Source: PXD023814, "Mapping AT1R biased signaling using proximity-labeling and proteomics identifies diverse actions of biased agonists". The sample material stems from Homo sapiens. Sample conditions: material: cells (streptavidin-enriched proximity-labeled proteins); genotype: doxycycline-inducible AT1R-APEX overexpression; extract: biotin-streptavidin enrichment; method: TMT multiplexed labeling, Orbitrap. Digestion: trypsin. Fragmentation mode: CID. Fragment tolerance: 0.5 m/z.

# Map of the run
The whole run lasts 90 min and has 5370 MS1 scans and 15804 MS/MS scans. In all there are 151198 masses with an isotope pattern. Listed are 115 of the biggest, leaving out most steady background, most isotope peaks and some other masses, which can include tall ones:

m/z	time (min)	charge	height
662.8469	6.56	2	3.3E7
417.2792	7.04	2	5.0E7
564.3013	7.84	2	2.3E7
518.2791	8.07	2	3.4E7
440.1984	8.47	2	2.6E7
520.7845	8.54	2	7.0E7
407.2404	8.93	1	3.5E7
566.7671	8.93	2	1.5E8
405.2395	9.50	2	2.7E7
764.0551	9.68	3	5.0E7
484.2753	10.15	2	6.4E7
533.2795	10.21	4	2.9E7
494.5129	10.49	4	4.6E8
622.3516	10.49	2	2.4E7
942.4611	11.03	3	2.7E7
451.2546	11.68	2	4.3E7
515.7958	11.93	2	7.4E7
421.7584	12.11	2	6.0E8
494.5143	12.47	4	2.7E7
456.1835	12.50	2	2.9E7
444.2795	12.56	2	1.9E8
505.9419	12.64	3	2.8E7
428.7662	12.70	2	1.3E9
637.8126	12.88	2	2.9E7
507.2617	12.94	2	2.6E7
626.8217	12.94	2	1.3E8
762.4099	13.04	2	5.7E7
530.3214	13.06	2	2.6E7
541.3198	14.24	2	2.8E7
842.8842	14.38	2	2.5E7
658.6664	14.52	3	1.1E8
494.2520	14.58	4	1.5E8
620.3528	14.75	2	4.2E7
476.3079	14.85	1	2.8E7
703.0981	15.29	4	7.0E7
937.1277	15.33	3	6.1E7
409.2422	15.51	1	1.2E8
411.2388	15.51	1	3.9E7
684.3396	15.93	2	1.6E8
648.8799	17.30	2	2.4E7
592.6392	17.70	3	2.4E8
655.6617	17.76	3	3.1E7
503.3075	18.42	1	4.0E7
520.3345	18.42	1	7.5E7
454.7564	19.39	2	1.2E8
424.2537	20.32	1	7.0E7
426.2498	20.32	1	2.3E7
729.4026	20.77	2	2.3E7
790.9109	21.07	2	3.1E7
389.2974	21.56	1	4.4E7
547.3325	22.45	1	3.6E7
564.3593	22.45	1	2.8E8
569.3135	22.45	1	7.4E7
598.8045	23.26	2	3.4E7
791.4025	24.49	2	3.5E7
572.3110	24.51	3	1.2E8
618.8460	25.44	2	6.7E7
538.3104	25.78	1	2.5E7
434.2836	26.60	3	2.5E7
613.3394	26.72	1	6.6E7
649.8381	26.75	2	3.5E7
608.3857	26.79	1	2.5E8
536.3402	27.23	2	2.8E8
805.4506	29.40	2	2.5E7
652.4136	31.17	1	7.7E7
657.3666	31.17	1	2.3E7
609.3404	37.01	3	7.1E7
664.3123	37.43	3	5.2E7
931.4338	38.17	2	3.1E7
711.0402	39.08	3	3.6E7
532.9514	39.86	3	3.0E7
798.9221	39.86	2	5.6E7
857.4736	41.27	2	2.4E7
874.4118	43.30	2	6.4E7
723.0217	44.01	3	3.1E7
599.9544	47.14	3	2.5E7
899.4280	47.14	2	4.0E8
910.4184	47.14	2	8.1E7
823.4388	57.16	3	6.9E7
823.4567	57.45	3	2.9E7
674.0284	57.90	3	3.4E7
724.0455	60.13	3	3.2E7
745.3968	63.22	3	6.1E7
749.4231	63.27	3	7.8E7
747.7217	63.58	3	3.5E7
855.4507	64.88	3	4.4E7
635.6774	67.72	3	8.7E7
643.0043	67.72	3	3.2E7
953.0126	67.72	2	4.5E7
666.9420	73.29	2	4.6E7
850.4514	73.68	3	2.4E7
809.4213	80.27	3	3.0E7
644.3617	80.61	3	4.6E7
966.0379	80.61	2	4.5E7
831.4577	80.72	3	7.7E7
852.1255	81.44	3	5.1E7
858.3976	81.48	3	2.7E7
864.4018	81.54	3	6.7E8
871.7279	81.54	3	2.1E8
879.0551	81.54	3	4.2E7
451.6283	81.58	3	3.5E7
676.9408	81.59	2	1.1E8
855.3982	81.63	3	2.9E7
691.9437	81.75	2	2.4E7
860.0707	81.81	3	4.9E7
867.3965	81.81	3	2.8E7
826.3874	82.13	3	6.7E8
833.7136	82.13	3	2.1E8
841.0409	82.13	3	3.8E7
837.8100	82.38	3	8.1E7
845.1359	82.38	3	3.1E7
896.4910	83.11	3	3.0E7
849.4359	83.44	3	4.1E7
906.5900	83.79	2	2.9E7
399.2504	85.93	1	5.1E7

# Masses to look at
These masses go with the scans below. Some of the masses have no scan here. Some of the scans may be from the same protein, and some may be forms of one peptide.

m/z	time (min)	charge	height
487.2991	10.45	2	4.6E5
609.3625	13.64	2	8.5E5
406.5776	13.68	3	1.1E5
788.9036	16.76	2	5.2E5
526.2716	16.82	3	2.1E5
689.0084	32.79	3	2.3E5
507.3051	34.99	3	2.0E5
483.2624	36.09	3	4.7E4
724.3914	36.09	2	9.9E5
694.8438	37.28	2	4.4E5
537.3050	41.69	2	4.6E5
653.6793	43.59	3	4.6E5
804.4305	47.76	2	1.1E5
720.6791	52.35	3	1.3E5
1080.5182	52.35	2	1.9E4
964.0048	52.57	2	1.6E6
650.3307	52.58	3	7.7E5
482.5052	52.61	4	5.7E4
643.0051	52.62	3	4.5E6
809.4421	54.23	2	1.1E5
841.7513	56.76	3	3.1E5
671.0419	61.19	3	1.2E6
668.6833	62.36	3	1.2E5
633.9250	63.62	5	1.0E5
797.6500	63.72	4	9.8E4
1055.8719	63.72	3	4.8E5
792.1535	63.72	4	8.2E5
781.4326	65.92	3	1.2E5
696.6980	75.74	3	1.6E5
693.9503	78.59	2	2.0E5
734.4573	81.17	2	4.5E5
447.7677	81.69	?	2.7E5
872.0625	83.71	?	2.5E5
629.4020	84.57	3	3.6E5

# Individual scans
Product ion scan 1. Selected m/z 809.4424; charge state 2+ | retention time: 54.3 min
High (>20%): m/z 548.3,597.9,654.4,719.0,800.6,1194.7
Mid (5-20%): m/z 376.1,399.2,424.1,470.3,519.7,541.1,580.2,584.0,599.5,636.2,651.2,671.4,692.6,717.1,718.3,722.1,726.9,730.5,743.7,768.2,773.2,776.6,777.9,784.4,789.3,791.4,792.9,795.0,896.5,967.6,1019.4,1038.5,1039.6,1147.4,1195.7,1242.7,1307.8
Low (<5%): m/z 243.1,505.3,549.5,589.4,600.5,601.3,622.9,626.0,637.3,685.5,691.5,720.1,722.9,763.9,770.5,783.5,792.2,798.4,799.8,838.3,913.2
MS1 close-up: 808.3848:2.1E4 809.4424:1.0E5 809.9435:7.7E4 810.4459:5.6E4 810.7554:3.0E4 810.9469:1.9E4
Hits:
1. [+229.1629]-LQQPEAAAGVLEY - almost certain, 99%
Protein: Serine/threonine-protein kinase mTOR (MTOR, P42345)
Assigned peaks: 1194.7 b10, 800.6 precursor-H2O++, 424.1 y3, 1195.7 b10 iso1, 967.6 b7, 599.5 b3, 1038.5 b8, 651.2 y6, 1147.4 y11, 896.5 b6, 580.2 y5, 1307.8 b11, 1019.4 y10, 1039.6 b8 iso1, 505.3 y4-H2O, 600.5 b3 iso1

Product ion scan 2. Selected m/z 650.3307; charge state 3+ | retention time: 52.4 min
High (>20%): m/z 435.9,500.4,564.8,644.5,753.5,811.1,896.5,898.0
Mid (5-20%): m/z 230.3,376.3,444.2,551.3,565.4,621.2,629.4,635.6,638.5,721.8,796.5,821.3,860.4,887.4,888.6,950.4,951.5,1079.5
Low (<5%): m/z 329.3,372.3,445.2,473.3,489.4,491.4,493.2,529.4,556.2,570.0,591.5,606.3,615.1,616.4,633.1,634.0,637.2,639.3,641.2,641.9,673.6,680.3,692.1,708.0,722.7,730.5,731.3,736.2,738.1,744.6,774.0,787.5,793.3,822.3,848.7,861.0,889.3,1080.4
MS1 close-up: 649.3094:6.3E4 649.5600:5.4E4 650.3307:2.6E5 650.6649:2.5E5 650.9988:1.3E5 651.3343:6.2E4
Hits: no peptide assigned

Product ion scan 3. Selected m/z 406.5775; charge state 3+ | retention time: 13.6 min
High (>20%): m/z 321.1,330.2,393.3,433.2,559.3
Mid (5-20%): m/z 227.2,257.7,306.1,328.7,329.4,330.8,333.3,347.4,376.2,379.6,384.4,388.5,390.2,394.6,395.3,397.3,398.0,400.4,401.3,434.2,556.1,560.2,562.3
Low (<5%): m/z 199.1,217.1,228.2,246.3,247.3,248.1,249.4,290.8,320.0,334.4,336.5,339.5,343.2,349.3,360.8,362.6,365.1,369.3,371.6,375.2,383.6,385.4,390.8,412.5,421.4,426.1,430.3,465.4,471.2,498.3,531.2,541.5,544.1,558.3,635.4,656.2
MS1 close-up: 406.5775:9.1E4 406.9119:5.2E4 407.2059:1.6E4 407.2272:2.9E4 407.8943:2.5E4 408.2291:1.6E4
Hits:
1. [+229.1629]-LSEPEGK[+229.1629] - almost certain, 99%
Protein: ATP-binding cassette sub-family C member 4 (ABCC4, O15439)
Assigned peaks: 393.3 b5++, 330.2 y4++, 433.2 y2, 559.3 b3, 394.6 y5++, 560.2 b3 iso1, 376.2 y1, 384.4 b5-H2O++, 434.2 y2 iso1, 562.3 y3, 343.2 b1, 430.3 b2

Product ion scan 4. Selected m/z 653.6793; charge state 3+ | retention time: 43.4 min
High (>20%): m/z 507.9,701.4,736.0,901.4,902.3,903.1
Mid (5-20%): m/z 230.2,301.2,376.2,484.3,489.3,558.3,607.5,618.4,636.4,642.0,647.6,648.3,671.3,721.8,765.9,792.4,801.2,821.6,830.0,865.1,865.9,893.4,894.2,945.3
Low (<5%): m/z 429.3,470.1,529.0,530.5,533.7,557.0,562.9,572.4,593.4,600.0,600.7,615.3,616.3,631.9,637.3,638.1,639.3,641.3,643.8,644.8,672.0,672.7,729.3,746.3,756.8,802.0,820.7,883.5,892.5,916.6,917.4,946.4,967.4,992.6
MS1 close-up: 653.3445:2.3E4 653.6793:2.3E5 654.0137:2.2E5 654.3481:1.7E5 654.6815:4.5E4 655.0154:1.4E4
Hits:
1. [+229.1629]-AQEGGGSEVFQELK[+229.1629] and a sodium ion in place of a proton (+21.982 Da), position not fixed by the fragments - highly likely, 90%
Protein: Protein FAM98A (FAM98A, Q8NCA5)
Assigned peaks: 701.4 y11++, 736.0 b12++, 830.0 y13++, 489.3 y2, 893.4 y5, 558.3 b3, 376.2 y1, 484.3 b8++, 671.3 b11++, 647.6 precursor-H2O+++, 894.2 y5 iso1, 618.4 y3, 792.4 b13++, 765.9 y12++, 301.2 b1, 533.7 b9++, 429.3 b2, 572.4 y7++, 992.6 y6, 967.4 b8, 615.3 b4, 746.3 y4

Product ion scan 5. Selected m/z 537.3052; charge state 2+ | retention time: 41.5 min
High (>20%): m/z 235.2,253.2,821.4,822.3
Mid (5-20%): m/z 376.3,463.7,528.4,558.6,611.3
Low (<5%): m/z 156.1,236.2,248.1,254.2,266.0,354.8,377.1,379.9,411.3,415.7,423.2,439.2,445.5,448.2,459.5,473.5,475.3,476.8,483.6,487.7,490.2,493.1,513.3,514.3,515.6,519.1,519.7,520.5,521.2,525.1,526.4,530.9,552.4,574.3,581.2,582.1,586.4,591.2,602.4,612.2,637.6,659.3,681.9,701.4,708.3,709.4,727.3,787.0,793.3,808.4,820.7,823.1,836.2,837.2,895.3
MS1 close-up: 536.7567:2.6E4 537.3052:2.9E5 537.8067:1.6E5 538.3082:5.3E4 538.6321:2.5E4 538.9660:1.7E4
Hits:
1. [+229.1629]-FAYPIPH - almost certain, 98%
Protein: Peripheral plasma membrane protein CASK (CASK, O14936)
Assigned peaks: 821.4 b5, 253.2 y2, 235.2 y2-H2O, 822.3 b5 iso1, 528.4 precursor-H2O++, 611.3 b3, 612.2 b3 iso1

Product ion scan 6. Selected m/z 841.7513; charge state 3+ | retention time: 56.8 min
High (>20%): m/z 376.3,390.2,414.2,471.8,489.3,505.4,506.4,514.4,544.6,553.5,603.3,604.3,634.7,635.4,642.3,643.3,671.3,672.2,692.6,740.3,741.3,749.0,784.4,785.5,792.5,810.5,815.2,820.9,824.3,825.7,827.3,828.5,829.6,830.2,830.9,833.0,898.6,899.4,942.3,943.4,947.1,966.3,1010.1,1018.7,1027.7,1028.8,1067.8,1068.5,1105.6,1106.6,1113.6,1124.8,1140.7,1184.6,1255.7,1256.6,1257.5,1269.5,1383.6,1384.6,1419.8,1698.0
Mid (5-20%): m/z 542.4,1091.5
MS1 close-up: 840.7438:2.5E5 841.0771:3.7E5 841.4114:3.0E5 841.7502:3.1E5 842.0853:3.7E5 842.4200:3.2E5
Hits: no reliable match

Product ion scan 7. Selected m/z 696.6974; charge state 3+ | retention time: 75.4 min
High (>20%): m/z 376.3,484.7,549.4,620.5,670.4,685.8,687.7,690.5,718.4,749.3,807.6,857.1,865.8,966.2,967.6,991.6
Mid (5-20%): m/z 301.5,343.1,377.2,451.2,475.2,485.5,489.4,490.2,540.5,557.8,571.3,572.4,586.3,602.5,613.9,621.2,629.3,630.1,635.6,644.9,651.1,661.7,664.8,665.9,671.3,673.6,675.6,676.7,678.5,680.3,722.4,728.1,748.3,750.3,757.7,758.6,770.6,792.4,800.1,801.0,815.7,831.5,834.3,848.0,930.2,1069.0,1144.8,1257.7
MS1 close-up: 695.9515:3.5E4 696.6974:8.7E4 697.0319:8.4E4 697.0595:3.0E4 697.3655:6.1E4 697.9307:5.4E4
Hits:
1. [+229.1629]-EMSGDLEEGMLAVVK[+229.1629] + a sodium ion in place of a proton (+21.982 Da) (site open) - highly likely, 90%
Protein: Annexin A11 (ANXA11, P50995)
Assigned peaks: 670.4 y10++, 376.3 y1, 549.4 y8++ or a3, 749.3 b5, 857.1 b14++, 807.6 b13++, 991.6 b7, 865.8 y14++, 800.1 y13++, 722.4 b11++, 377.2 y1 iso1, 475.2 y2, 613.9 y9++, 728.1 y11++, 758.6 y5, 750.3 b5 iso1, 757.7 b12++, 848.0 b14-H2O++, 540.5 y8-H2O++

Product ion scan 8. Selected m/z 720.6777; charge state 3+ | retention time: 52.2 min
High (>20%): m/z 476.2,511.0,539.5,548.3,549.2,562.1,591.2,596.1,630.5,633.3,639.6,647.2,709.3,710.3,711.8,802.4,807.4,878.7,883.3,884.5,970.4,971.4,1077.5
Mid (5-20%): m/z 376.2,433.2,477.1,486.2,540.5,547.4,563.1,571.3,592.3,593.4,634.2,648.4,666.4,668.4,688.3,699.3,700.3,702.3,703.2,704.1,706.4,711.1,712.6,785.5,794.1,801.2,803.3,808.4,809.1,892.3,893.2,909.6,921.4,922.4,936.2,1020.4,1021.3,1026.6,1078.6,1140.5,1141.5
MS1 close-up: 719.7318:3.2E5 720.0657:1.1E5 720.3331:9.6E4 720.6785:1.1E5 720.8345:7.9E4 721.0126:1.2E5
Hits:
1. [+229.1629]-SQTYPDVGLSYEDWDR - almost certain, 99%
Protein: Glutamate receptor-interacting protein 1 (GRIP1, Q9Y3R0)
Assigned peaks: 639.6 b10++, 596.1 b9++, 709.3 b4, 539.5 b8++, 970.4 y7, 883.3 y6, 711.8 b11-H2O++, 630.5 b10-H2O++, 971.4 y7 iso1, 591.2 y4, 1077.5 b8, 884.5 y6 iso1, 710.3 b4 iso1, 476.2 y3, 592.3 y4 iso1, 1078.6 b8 iso1, 785.5 b12++, 921.4 b6, 1140.5 y9, 477.1 y3 iso1

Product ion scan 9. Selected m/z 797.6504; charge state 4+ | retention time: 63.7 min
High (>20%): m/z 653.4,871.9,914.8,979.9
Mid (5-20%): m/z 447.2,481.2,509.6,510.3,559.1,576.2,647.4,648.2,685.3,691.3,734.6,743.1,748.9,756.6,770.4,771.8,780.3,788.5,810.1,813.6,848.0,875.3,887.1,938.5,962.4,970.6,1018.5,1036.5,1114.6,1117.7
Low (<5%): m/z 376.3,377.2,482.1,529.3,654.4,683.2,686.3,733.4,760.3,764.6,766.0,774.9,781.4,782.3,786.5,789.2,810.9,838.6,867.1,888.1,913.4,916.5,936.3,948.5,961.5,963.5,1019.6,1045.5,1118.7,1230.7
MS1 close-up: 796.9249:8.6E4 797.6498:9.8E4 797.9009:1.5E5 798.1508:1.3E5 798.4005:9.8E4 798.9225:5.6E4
Hits:
1. [+229.1629]-SPDVGLYGVIPEC[+57.0215]GETYHSDLAEAK[+229.1629] with a sodium ion in place of a proton (+21.982 Da) (unlocalised) - highly likely, 90%
Protein: Ras GTPase-activating-like protein IQGAP1 (IQGAP1, P46940)
Assigned peaks: 979.9 y15++, 653.4 y15+++, 647.4 y4, 509.6 b8++, 685.3 b5, 743.1 y18+++, 481.2 b7++, 1018.5 b8, 691.3 y16+++, 576.2 y3, 447.2 y2, 962.4 y7, 648.2 y4 iso1, 780.3 b6-H2O, 1230.7 b10, 376.3 y1, 529.3 b3, 760.3 y5, 1019.6 b8 iso1, 961.5 b7, 686.3 b5 iso1

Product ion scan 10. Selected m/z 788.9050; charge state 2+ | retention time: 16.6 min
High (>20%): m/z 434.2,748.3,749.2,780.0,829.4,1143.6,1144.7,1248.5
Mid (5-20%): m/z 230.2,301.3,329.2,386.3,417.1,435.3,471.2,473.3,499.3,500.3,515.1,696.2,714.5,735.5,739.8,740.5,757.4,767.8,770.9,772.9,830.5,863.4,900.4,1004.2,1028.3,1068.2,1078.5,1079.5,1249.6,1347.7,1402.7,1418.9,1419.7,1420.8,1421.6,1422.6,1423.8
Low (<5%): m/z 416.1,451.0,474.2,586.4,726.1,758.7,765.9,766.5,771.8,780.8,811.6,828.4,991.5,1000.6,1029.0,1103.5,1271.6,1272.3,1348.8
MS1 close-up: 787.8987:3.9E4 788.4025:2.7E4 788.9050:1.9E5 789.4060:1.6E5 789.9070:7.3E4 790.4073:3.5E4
Hits:
1. [+229.1629]-VGLSQDAQDQMR - almost certain, 99%
Protein: Serine/threonine-protein kinase LATS1 (LATS1, O95835)
Assigned peaks: 829.4 b6, 748.3 y6, 1143.6 b9, 434.2 y3, 780.0 precursor-H2O++, 1248.5 y11, 749.2 y6 iso1, 1144.7 b9 iso1, 1078.5 y9, 830.5 b6 iso1, 329.2 b1, 386.3 b2, 1249.6 y11 iso1, 499.3 b3, 1079.5 y9 iso1, 471.2 a3, 714.5 b5, 900.4 b7, 863.4 y7, 417.1 y3-NH3, 435.3 y3 iso1, 301.3 a1, 1402.7 b11, 1271.6 b10, 586.4 b4, 991.5 y8, 811.6 b6-H2O, 1000.6 a8, 416.1 y3-H2O

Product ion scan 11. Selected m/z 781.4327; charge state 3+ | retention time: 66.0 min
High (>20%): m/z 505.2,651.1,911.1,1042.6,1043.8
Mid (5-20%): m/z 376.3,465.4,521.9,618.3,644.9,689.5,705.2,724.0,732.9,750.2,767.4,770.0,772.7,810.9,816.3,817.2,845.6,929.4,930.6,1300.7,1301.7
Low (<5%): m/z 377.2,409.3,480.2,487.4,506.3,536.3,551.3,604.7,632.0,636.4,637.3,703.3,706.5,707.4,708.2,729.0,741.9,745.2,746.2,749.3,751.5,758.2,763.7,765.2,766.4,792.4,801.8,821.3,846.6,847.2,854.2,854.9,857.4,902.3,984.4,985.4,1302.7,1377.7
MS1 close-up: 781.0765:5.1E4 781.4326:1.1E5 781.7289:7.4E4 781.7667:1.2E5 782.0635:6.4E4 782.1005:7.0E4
Hits:
1. [+229.1629]-SGEEALIIPPDAVAVDC[+57.0215]K[+229.1629] - almost certain, 99%
Protein: Integral membrane protein 2B (ITM2B, Q9Y287)
Assigned peaks: 651.1 y3 or y10++, 1042.6 b8, 521.9 b8++, 376.3 y1, 465.4 b7++, 1300.7 y10, 929.4 b7, 750.2 y4, 1301.7 y10 iso1, 816.3 b6, 536.3 y2, 821.3 y5, 707.4 y11++, 703.3 b5, 377.2 y1 iso1

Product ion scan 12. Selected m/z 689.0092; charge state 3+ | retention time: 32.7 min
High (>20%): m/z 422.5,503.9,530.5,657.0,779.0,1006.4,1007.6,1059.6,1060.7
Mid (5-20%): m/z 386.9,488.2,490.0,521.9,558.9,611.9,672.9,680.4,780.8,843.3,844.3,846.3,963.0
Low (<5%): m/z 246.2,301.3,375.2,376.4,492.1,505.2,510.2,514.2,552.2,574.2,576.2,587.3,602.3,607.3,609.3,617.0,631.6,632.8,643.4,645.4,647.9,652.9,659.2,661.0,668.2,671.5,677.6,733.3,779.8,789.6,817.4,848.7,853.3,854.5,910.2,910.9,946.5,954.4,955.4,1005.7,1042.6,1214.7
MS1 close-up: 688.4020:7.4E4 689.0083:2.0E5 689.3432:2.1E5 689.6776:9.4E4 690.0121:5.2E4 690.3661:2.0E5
Hits:
1. [+229.1629]-HFEEAYPNC[+57.0215]TVLEAR - almost certain, 99%
Protein: Mechanosensitive cation channel TMEM63B (TMEM63B, Q5T3F8)
Assigned peaks: 530.5 y9++, 422.5 b5++, 1006.4 b6, 1059.6 y9, 503.9 b6++, 1060.7 y9 iso1, 611.9 y10++, 843.3 b5, 488.2 y4, 375.2 y3, 246.2 y2, 552.2 b7++, 609.3 b8++, 587.3 y5, 514.2 b2

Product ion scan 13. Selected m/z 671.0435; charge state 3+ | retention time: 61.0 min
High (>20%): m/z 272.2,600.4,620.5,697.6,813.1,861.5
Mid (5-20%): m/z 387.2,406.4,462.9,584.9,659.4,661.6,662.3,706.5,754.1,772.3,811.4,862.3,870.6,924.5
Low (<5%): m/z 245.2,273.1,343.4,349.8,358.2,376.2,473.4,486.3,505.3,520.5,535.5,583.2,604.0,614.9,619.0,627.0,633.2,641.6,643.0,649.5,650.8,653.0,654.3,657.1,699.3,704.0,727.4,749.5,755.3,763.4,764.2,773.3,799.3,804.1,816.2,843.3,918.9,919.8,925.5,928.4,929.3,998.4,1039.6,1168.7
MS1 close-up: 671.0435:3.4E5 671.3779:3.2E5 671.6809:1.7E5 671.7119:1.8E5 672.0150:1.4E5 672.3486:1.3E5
Hits:
1. [+229.1629]-NQILIIDEATANVDPR - almost certain, 99%
Protein: ATP-binding cassette sub-family C member 4 (ABCC4, O15439)
Assigned peaks: 813.1 b13++, 697.6 b11-H2O++, 272.2 y2, 861.5 b14-H2O++, 600.4 y5 or y11++, 620.5 b9++, 584.9 b8++, 811.4 b5, 387.2 y3, 462.9 b6++, 662.3 b10-H2O++ or b10-NH3++, 772.3 y7, 924.5 b6, 406.4 b5++, 870.6 b14++, 706.5 b11++, 843.3 y8, 486.3 y4, 763.4 b12++, 773.3 y7 iso1, 925.5 b6 iso1, 918.9 b15++, 1168.7 b8, 1039.6 b7

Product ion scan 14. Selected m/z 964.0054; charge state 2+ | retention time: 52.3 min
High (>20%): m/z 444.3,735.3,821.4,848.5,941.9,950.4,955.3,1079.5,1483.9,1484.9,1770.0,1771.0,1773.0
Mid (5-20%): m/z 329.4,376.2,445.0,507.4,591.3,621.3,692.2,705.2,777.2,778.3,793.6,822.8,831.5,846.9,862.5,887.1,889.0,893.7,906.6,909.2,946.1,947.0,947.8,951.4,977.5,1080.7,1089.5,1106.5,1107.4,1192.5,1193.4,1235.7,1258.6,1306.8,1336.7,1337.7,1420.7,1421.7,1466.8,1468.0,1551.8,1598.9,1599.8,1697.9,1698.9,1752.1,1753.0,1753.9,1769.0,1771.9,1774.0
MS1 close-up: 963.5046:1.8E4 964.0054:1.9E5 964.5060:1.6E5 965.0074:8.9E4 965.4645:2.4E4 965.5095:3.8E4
Hits:
1. [+229.1629]-VDFTEEEINNMK[+229.1629] - almost certain, 99%
Protein: Ras GTPase-activating-like protein IQGAP1 (IQGAP1, P46940)
Assigned peaks: 955.3 precursor-H2O++, 444.3 b2, 1079.5 b7, 1483.9 y10, 848.5 y5, 821.4 b5, 735.3 y4, 950.4 b6, 1484.9 y10 iso1, 1551.8 b11, 1336.7 y9, 1235.7 y8, 1192.5 b8, 977.5 y6, 1306.8 b9, 1598.9 y11, 376.2 y1, 507.4 y2, 1599.8 y11 iso1, 1420.7 b10, 329.4 b1, 591.3 b3, 621.3 y3, 1193.4 b8 iso1, 1337.7 y9 iso1, 1106.5 y7, 951.4 b6 iso1, 1080.7 b7 iso1, 793.6 a5, 1089.5 y7-NH3, 831.5 y5-NH3, 1466.8 y10-NH3, 1421.7 b10 iso1

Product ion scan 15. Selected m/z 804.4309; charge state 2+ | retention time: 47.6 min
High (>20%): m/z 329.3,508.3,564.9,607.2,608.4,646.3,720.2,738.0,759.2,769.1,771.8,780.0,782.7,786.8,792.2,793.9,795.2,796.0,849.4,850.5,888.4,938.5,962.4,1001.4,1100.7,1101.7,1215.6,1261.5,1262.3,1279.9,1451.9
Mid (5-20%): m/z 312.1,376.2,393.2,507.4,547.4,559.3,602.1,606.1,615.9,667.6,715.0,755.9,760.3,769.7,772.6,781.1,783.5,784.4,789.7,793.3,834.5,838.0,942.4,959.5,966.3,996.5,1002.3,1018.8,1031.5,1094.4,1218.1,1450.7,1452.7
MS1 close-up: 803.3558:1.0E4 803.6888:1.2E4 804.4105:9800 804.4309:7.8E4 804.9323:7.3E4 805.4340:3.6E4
Hits:
1. [+229.1629]-YDVLELSTEPGR - almost certain, 99%
Protein: Pleckstrin homology domain-containing family H member 3 (PLEKHH3, Q7Z736)
Assigned peaks: 508.3 b2, 329.3 y3, 1100.7 y10, 849.4 b5, 759.2 y7, 1261.5 b9-H2O, 962.4 b6, 1262.3 b9-H2O iso1, 1001.4 y9, 720.2 b4, 1215.6 y11, 607.2 b3, 1101.7 y10 iso1, 646.3 y6, 850.5 b5 iso1, 795.2 precursor-H2O++, 888.4 y8, 393.2 b1, 312.1 y3-NH3, 559.3 y5, 1031.5 b7-H2O, 760.3 y7 iso1, 1002.3 y9 iso1

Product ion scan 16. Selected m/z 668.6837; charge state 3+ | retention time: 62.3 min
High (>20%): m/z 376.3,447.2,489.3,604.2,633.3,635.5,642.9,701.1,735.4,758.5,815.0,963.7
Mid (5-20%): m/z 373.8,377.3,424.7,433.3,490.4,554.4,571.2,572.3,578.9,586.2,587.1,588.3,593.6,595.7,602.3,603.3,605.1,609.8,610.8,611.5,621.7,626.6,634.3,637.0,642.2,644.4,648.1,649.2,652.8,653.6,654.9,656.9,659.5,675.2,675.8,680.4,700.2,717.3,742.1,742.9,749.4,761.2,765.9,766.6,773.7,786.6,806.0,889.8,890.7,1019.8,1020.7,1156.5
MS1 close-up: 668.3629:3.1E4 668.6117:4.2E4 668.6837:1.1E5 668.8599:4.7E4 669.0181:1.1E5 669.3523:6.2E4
Hits:
1. SNQQLENDLNLMDIK[+229.1629] - almost certain, 99%
Protein: Ras GTPase-activating-like protein IQGAP1 (IQGAP1, P46940)
Assigned peaks: 635.5 b11++, 376.3 y1, 604.2 y3, 815.0 b14++, 758.5 b13++, 489.3 y2, 701.1 b12++, 735.4 y4, 717.3 y10++ or y4-H2O, 749.4 b13-H2O++, 652.8 y9++, 571.2 b5, 700.2 b6, 806.0 b14-H2O++, 605.1 y3 iso1, 578.9 b10++, 377.3 y1 iso1, 424.7 y5++, 586.2 y3-H2O, 595.7 y8++, 1156.5 b10, 490.4 y2 iso1

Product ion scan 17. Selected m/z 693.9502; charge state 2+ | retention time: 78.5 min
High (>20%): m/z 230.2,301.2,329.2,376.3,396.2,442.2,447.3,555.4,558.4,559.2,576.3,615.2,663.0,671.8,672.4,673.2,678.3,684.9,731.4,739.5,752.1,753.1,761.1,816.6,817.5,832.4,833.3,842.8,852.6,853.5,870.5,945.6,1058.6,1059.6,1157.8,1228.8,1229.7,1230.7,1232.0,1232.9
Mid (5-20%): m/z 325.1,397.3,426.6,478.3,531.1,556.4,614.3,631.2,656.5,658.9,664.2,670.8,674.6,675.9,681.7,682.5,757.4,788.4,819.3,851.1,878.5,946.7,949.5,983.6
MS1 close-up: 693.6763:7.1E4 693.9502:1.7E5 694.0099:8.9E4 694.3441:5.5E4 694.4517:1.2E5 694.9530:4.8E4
Hits:
1. [+229.1629]-VLITTLITAGR - almost certain, 99%
Protein: Helicase MOV-10 (MOV10, Q9HCE1)
Assigned peaks: 1058.6 y10, 555.4 b3, 832.4 y8, 945.6 y9, 442.2 b2, 684.9 precursor-H2O++, 329.2 b1, 1059.6 y10 iso1, 870.5 b6, 301.2 a1, 833.3 y8 iso1, 731.4 y7, 739.5 b5-H2O, 656.5 b4, 946.7 y9 iso1, 556.4 b3 iso1, 757.4 b5, 983.6 b7

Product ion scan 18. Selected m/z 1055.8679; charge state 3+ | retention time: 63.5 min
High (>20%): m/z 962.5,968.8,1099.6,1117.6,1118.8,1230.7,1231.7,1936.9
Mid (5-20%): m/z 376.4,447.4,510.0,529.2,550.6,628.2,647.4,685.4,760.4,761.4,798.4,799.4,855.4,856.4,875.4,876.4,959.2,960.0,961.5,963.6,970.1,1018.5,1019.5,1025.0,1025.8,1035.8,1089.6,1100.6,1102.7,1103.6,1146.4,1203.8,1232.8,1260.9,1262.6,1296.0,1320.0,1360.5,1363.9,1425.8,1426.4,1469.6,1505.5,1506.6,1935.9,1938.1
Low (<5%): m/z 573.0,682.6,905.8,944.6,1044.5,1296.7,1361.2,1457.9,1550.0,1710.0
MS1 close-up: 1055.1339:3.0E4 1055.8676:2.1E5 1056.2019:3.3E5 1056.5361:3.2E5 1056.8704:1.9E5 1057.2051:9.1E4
Relative to scan 9, the neutral mass is about 21.99 Da lighter. Shared peaks include that scan's b8, b8++, b10, y1, y2, y4, y5 and y7. Moved by the same mass, divided by the ion's charge: that scan's y15++ to 968.8.
Hits:
1. [+229.1629]-SPDVGLYGVIPEC[+57.0215]GETYHSDLAEAK[+229.1629] - almost certain, 99%
Protein: Ras GTPase-activating-like protein IQGAP1 (IQGAP1, P46940)
Assigned peaks: 968.8 y15++, 1230.7 b10, 962.5 y7, 1117.6 b9, 1118.8 b9 iso1, 1099.6 y8, 798.4 b6, 1018.5 b8, 760.4 y5, 1100.6 y8 iso1, 1025.0 y16++ or b17-H2O++, 529.2 b3, 647.4 y4, 1935.9 y15, 963.6 y7 iso1, 855.4 y13++, 875.4 y6, 1203.8 b20++, 1019.5 b8 iso1, 1262.6 y9, 1296.0 b22++, 510.0 b8++, 1363.9 y10, 685.4 b5, 961.5 b7, 1102.7 b18++, 876.4 y6 iso1, 1089.6 a9, 376.4 y1, 447.4 y2, 761.4 y5 iso1, 628.2 b4, 799.4 b6 iso1, 682.6 y10++

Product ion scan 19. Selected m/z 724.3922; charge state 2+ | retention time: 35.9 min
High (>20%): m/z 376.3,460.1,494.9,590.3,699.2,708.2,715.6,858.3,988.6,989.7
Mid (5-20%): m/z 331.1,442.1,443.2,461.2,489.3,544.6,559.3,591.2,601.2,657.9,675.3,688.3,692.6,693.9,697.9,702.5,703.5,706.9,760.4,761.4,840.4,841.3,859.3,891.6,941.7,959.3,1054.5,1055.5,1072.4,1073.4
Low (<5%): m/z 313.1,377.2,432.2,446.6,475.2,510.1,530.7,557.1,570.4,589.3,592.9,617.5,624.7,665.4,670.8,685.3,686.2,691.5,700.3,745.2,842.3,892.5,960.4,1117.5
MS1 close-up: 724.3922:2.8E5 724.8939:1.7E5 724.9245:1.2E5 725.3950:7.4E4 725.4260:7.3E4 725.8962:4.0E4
Hits:
1. NTDEPMGITLK[+229.1629] - almost certain, 99%
Protein: Peripheral plasma membrane protein CASK (CASK, O14936)
Assigned peaks: 988.6 y7, 590.3 y3, 715.6 precursor-H2O++, 494.9 y7++, 858.3 b8, 376.3 y1, 989.7 y7 iso1, 460.1 b4, 760.4 y5, 489.3 y2, 841.3 b8-NH3, 591.2 y3 iso1, 1072.4 b10, 331.1 b3, 703.5 y4, 688.3 b6, 442.1 b4-H2O, 1054.5 b10-H2O, 859.3 b8 iso1, 559.3 y8++, 891.6 y6, 840.4 b8-H2O, 959.3 b9, 461.2 b4 iso1, 761.4 y5 iso1, 1073.4 b10 iso1, 842.3 b8-NH3 iso1, 313.1 b3-H2O, 1117.5 y8, 892.5 y6 iso1, 432.2 a4, 745.2 b7, 377.2 y1 iso1, 960.4 b9 iso1

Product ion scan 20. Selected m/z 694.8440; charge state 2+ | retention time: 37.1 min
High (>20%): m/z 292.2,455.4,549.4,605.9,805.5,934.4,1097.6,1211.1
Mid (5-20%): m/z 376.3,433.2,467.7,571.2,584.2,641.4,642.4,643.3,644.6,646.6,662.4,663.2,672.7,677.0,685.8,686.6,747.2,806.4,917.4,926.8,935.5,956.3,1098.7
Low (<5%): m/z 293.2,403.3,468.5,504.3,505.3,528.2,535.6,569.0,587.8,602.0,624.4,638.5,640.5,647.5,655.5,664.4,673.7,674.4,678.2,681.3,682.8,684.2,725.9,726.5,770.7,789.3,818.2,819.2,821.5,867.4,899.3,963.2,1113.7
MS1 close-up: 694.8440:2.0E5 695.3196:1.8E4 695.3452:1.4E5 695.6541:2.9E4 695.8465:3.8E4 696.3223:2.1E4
Hits:
1. [+229.1629]-QNVAYEYLC[+57.0215] - almost certain, 99%
Protein: Ras GTPase-activating-like protein IQGAP1 (IQGAP1, P46940)
Assigned peaks: 1097.6 b7, 934.4 b6, 805.5 b5, 292.2 y2, 455.4 y3 or b2-NH3, 685.8 precursor-H2O++, 584.2 y4, 642.4 b4, 935.5 b6 iso1, 1098.7 b7 iso1, 571.2 b3, 747.2 y5, 806.4 b5 iso1, 818.2 y6, 624.4 b4-H2O

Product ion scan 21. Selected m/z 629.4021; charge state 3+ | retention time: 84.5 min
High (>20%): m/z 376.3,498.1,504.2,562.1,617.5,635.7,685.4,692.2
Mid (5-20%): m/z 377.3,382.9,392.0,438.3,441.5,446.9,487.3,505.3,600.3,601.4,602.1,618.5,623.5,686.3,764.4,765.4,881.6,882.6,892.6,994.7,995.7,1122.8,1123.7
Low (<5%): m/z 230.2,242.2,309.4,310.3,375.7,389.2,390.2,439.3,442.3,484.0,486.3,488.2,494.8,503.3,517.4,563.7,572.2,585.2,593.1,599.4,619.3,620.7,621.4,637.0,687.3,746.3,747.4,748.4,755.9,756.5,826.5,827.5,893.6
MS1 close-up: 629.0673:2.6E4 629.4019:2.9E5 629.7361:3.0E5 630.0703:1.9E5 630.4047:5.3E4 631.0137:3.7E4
Hits:
1. [+229.1629]-AGTLLPVIQFLQK[+229.1629] - almost certain, 99%
Protein: Periodic tryptophan protein 2 homolog (PWP2, Q15269)
Assigned peaks: 692.2 b11++, 635.7 b10++, 504.2 y2, 498.1 b8++, 376.3 y1, 617.5 y3, 685.4 b5, 562.1 b9++, 505.3 y2 iso1, 881.6 b7, 686.3 b5 iso1, 441.5 b7++, 764.4 y4, 994.7 b8, 601.4 y8++, 882.6 b7 iso1, 377.3 y1 iso1, 765.4 y4 iso1, 382.9 y4++ or b6-H2O++, 392.0 b6++, 618.5 y3 iso1, 892.6 y5, 487.3 y2-NH3, 446.9 y5++, 995.7 b8 iso1, 600.3 y3-NH3, 1122.8 b9, 486.3 y2-H2O, 572.2 b4, 503.3 y6++, 893.6 y5 iso1, 599.4 y3-H2O, 488.2 y2-NH3 iso1

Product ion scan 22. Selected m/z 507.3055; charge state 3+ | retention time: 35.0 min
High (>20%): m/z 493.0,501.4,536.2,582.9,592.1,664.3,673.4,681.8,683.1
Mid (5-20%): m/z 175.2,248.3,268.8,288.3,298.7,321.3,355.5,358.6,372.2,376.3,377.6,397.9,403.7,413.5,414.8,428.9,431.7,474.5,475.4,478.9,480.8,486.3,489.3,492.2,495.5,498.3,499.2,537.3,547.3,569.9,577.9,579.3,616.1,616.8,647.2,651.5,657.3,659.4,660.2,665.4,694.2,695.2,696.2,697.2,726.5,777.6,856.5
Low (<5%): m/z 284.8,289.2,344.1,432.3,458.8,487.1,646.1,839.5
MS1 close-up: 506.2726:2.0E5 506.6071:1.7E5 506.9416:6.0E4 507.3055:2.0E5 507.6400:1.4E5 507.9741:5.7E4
Hits:
1. [+229.1629]-RPLFLQPTYR - almost certain, 99%
Protein: Paladin (PALD1, Q9ULE6)
Assigned peaks: 493.0 b6++, 536.2 y4, 592.1 b8++, 501.4 precursor-H2O+++, 582.9 b8-H2O++, 664.3 y5, 673.4 b9++, 428.9 b5++, 726.5 b4-NH3, 537.3 y4 iso1, 579.3 b3-NH3, 372.2 b4++, 777.6 y6, 175.2 y1, 665.4 y5 iso1, 856.5 b5

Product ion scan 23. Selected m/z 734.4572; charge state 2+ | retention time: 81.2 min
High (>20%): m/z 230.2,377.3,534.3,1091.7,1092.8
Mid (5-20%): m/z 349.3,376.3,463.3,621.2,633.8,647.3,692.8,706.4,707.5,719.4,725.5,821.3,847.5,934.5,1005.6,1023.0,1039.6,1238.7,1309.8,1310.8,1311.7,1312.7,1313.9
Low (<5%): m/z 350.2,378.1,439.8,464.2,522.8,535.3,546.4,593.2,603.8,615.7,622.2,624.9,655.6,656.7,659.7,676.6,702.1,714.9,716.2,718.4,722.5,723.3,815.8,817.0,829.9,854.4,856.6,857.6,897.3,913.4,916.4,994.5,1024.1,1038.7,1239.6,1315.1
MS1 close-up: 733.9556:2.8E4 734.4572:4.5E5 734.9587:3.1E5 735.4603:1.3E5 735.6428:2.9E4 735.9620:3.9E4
Hits:
1. [+229.1629]-FPFISLASK[+229.1629] - almost certain, 99%
Protein: Signal-induced proliferation-associated 1-like protein 1 (SIPA1L1, O43166)
Assigned peaks: 1091.7 y8, 377.3 b1, 1092.8 y8 iso1, 534.3 y3, 349.3 a1, 463.3 y2, 376.3 y1, 621.2 b3, 725.5 precursor-H2O++, 647.3 y4, 1005.6 b7, 706.4 a4, 821.3 b5, 847.5 y6, 934.5 b6, 378.1 b1 iso1, 546.4 y8++, 622.2 b3 iso1, 535.3 y3 iso1, 464.2 y2 iso1

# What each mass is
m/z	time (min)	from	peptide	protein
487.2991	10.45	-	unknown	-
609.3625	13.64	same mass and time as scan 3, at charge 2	[+229.1629]-LSEPEGK[+229.1629]	ABCC4
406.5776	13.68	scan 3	[+229.1629]-LSEPEGK[+229.1629]	ABCC4
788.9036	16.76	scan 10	[+229.1629]-VGLSQDAQDQMR	LATS1
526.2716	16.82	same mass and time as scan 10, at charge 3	[+229.1629]-VGLSQDAQDQMR	LATS1
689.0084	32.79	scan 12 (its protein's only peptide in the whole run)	[+229.1629]-HFEEAYPNC[+57.0215]TVLEAR	TMEM63B (rests on one peptide)
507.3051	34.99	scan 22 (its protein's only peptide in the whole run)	[+229.1629]-RPLFLQPTYR	PALD1 (rests on one peptide)
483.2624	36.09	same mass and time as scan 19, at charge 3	NTDEPMGITLK[+229.1629]	CASK
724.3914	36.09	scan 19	NTDEPMGITLK[+229.1629]	CASK
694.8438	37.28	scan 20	[+229.1629]-QNVAYEYLC[+57.0215]	IQGAP1
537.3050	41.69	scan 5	[+229.1629]-FAYPIPH	CASK
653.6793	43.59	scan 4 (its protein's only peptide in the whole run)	[+229.1629]-AQEGGGSEVFQELK[+229.1629] with a sodium ion in place of a proton (+21.982 Da) (unlocalised)	FAM98A (rests on one peptide)
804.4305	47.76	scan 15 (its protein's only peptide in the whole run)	[+229.1629]-YDVLELSTEPGR	PLEKHH3 (rests on one peptide)
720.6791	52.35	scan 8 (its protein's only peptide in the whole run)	[+229.1629]-SQTYPDVGLSYEDWDR	GRIP1 (rests on one peptide)
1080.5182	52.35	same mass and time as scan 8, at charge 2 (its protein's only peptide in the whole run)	[+229.1629]-SQTYPDVGLSYEDWDR	GRIP1 (rests on one peptide)
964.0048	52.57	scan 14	[+229.1629]-VDFTEEEINNMK[+229.1629]	IQGAP1
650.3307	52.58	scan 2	unknown	-
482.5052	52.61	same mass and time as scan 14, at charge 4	[+229.1629]-VDFTEEEINNMK[+229.1629]	IQGAP1
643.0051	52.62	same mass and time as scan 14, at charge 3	[+229.1629]-VDFTEEEINNMK[+229.1629]	IQGAP1
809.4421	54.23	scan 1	[+229.1629]-LQQPEAAAGVLEY	MTOR
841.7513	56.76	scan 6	unknown	-
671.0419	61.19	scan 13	[+229.1629]-NQILIIDEATANVDPR	ABCC4
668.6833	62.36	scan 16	SNQQLENDLNLMDIK[+229.1629]	IQGAP1
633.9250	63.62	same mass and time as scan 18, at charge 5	[+229.1629]-SPDVGLYGVIPEC[+57.0215]GETYHSDLAEAK[+229.1629]	IQGAP1
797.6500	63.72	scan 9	[+229.1629]-SPDVGLYGVIPEC[+57.0215]GETYHSDLAEAK[+229.1629] + a sodium ion in place of a proton (+21.982 Da) (site open)	IQGAP1
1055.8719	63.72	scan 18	[+229.1629]-SPDVGLYGVIPEC[+57.0215]GETYHSDLAEAK[+229.1629]	IQGAP1
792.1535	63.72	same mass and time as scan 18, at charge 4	[+229.1629]-SPDVGLYGVIPEC[+57.0215]GETYHSDLAEAK[+229.1629]	IQGAP1
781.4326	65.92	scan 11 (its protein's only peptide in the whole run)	[+229.1629]-SGEEALIIPPDAVAVDC[+57.0215]K[+229.1629]	ITM2B (rests on one peptide)
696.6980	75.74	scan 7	[+229.1629]-EMSGDLEEGMLAVVK[+229.1629] plus a sodium ion in place of a proton (+21.982 Da), site not determined	ANXA11
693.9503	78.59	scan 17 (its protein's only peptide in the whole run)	[+229.1629]-VLITTLITAGR	MOV10 (rests on one peptide)
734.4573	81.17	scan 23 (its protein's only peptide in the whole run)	[+229.1629]-FPFISLASK[+229.1629]	SIPA1L1 (rests on one peptide)
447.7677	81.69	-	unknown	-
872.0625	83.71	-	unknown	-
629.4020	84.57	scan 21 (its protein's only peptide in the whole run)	[+229.1629]-AGTLLPVIQFLQK[+229.1629]	PWP2 (rests on one peptide)

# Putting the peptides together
- Scans 3 and 13: 2 peptides of ATP-binding cassette sub-family C member 4 (ABCC4, O15439). These scans cover residues 1091-1097 and 1195-1210 of its 1325 residues.
- Scans 5 and 19: 2 peptides of Peripheral plasma membrane protein CASK (CASK, O14936). These scans cover residues 496-506 and 767-773 of its 926 residues.
- Scans 9, 14, 16, 18 and 20: 4 peptides of Ras GTPase-activating-like protein IQGAP1 (IQGAP1, P46940). These scans cover residues 37-45, 175-186, 648-672 and 902-916 of its 1657 residues.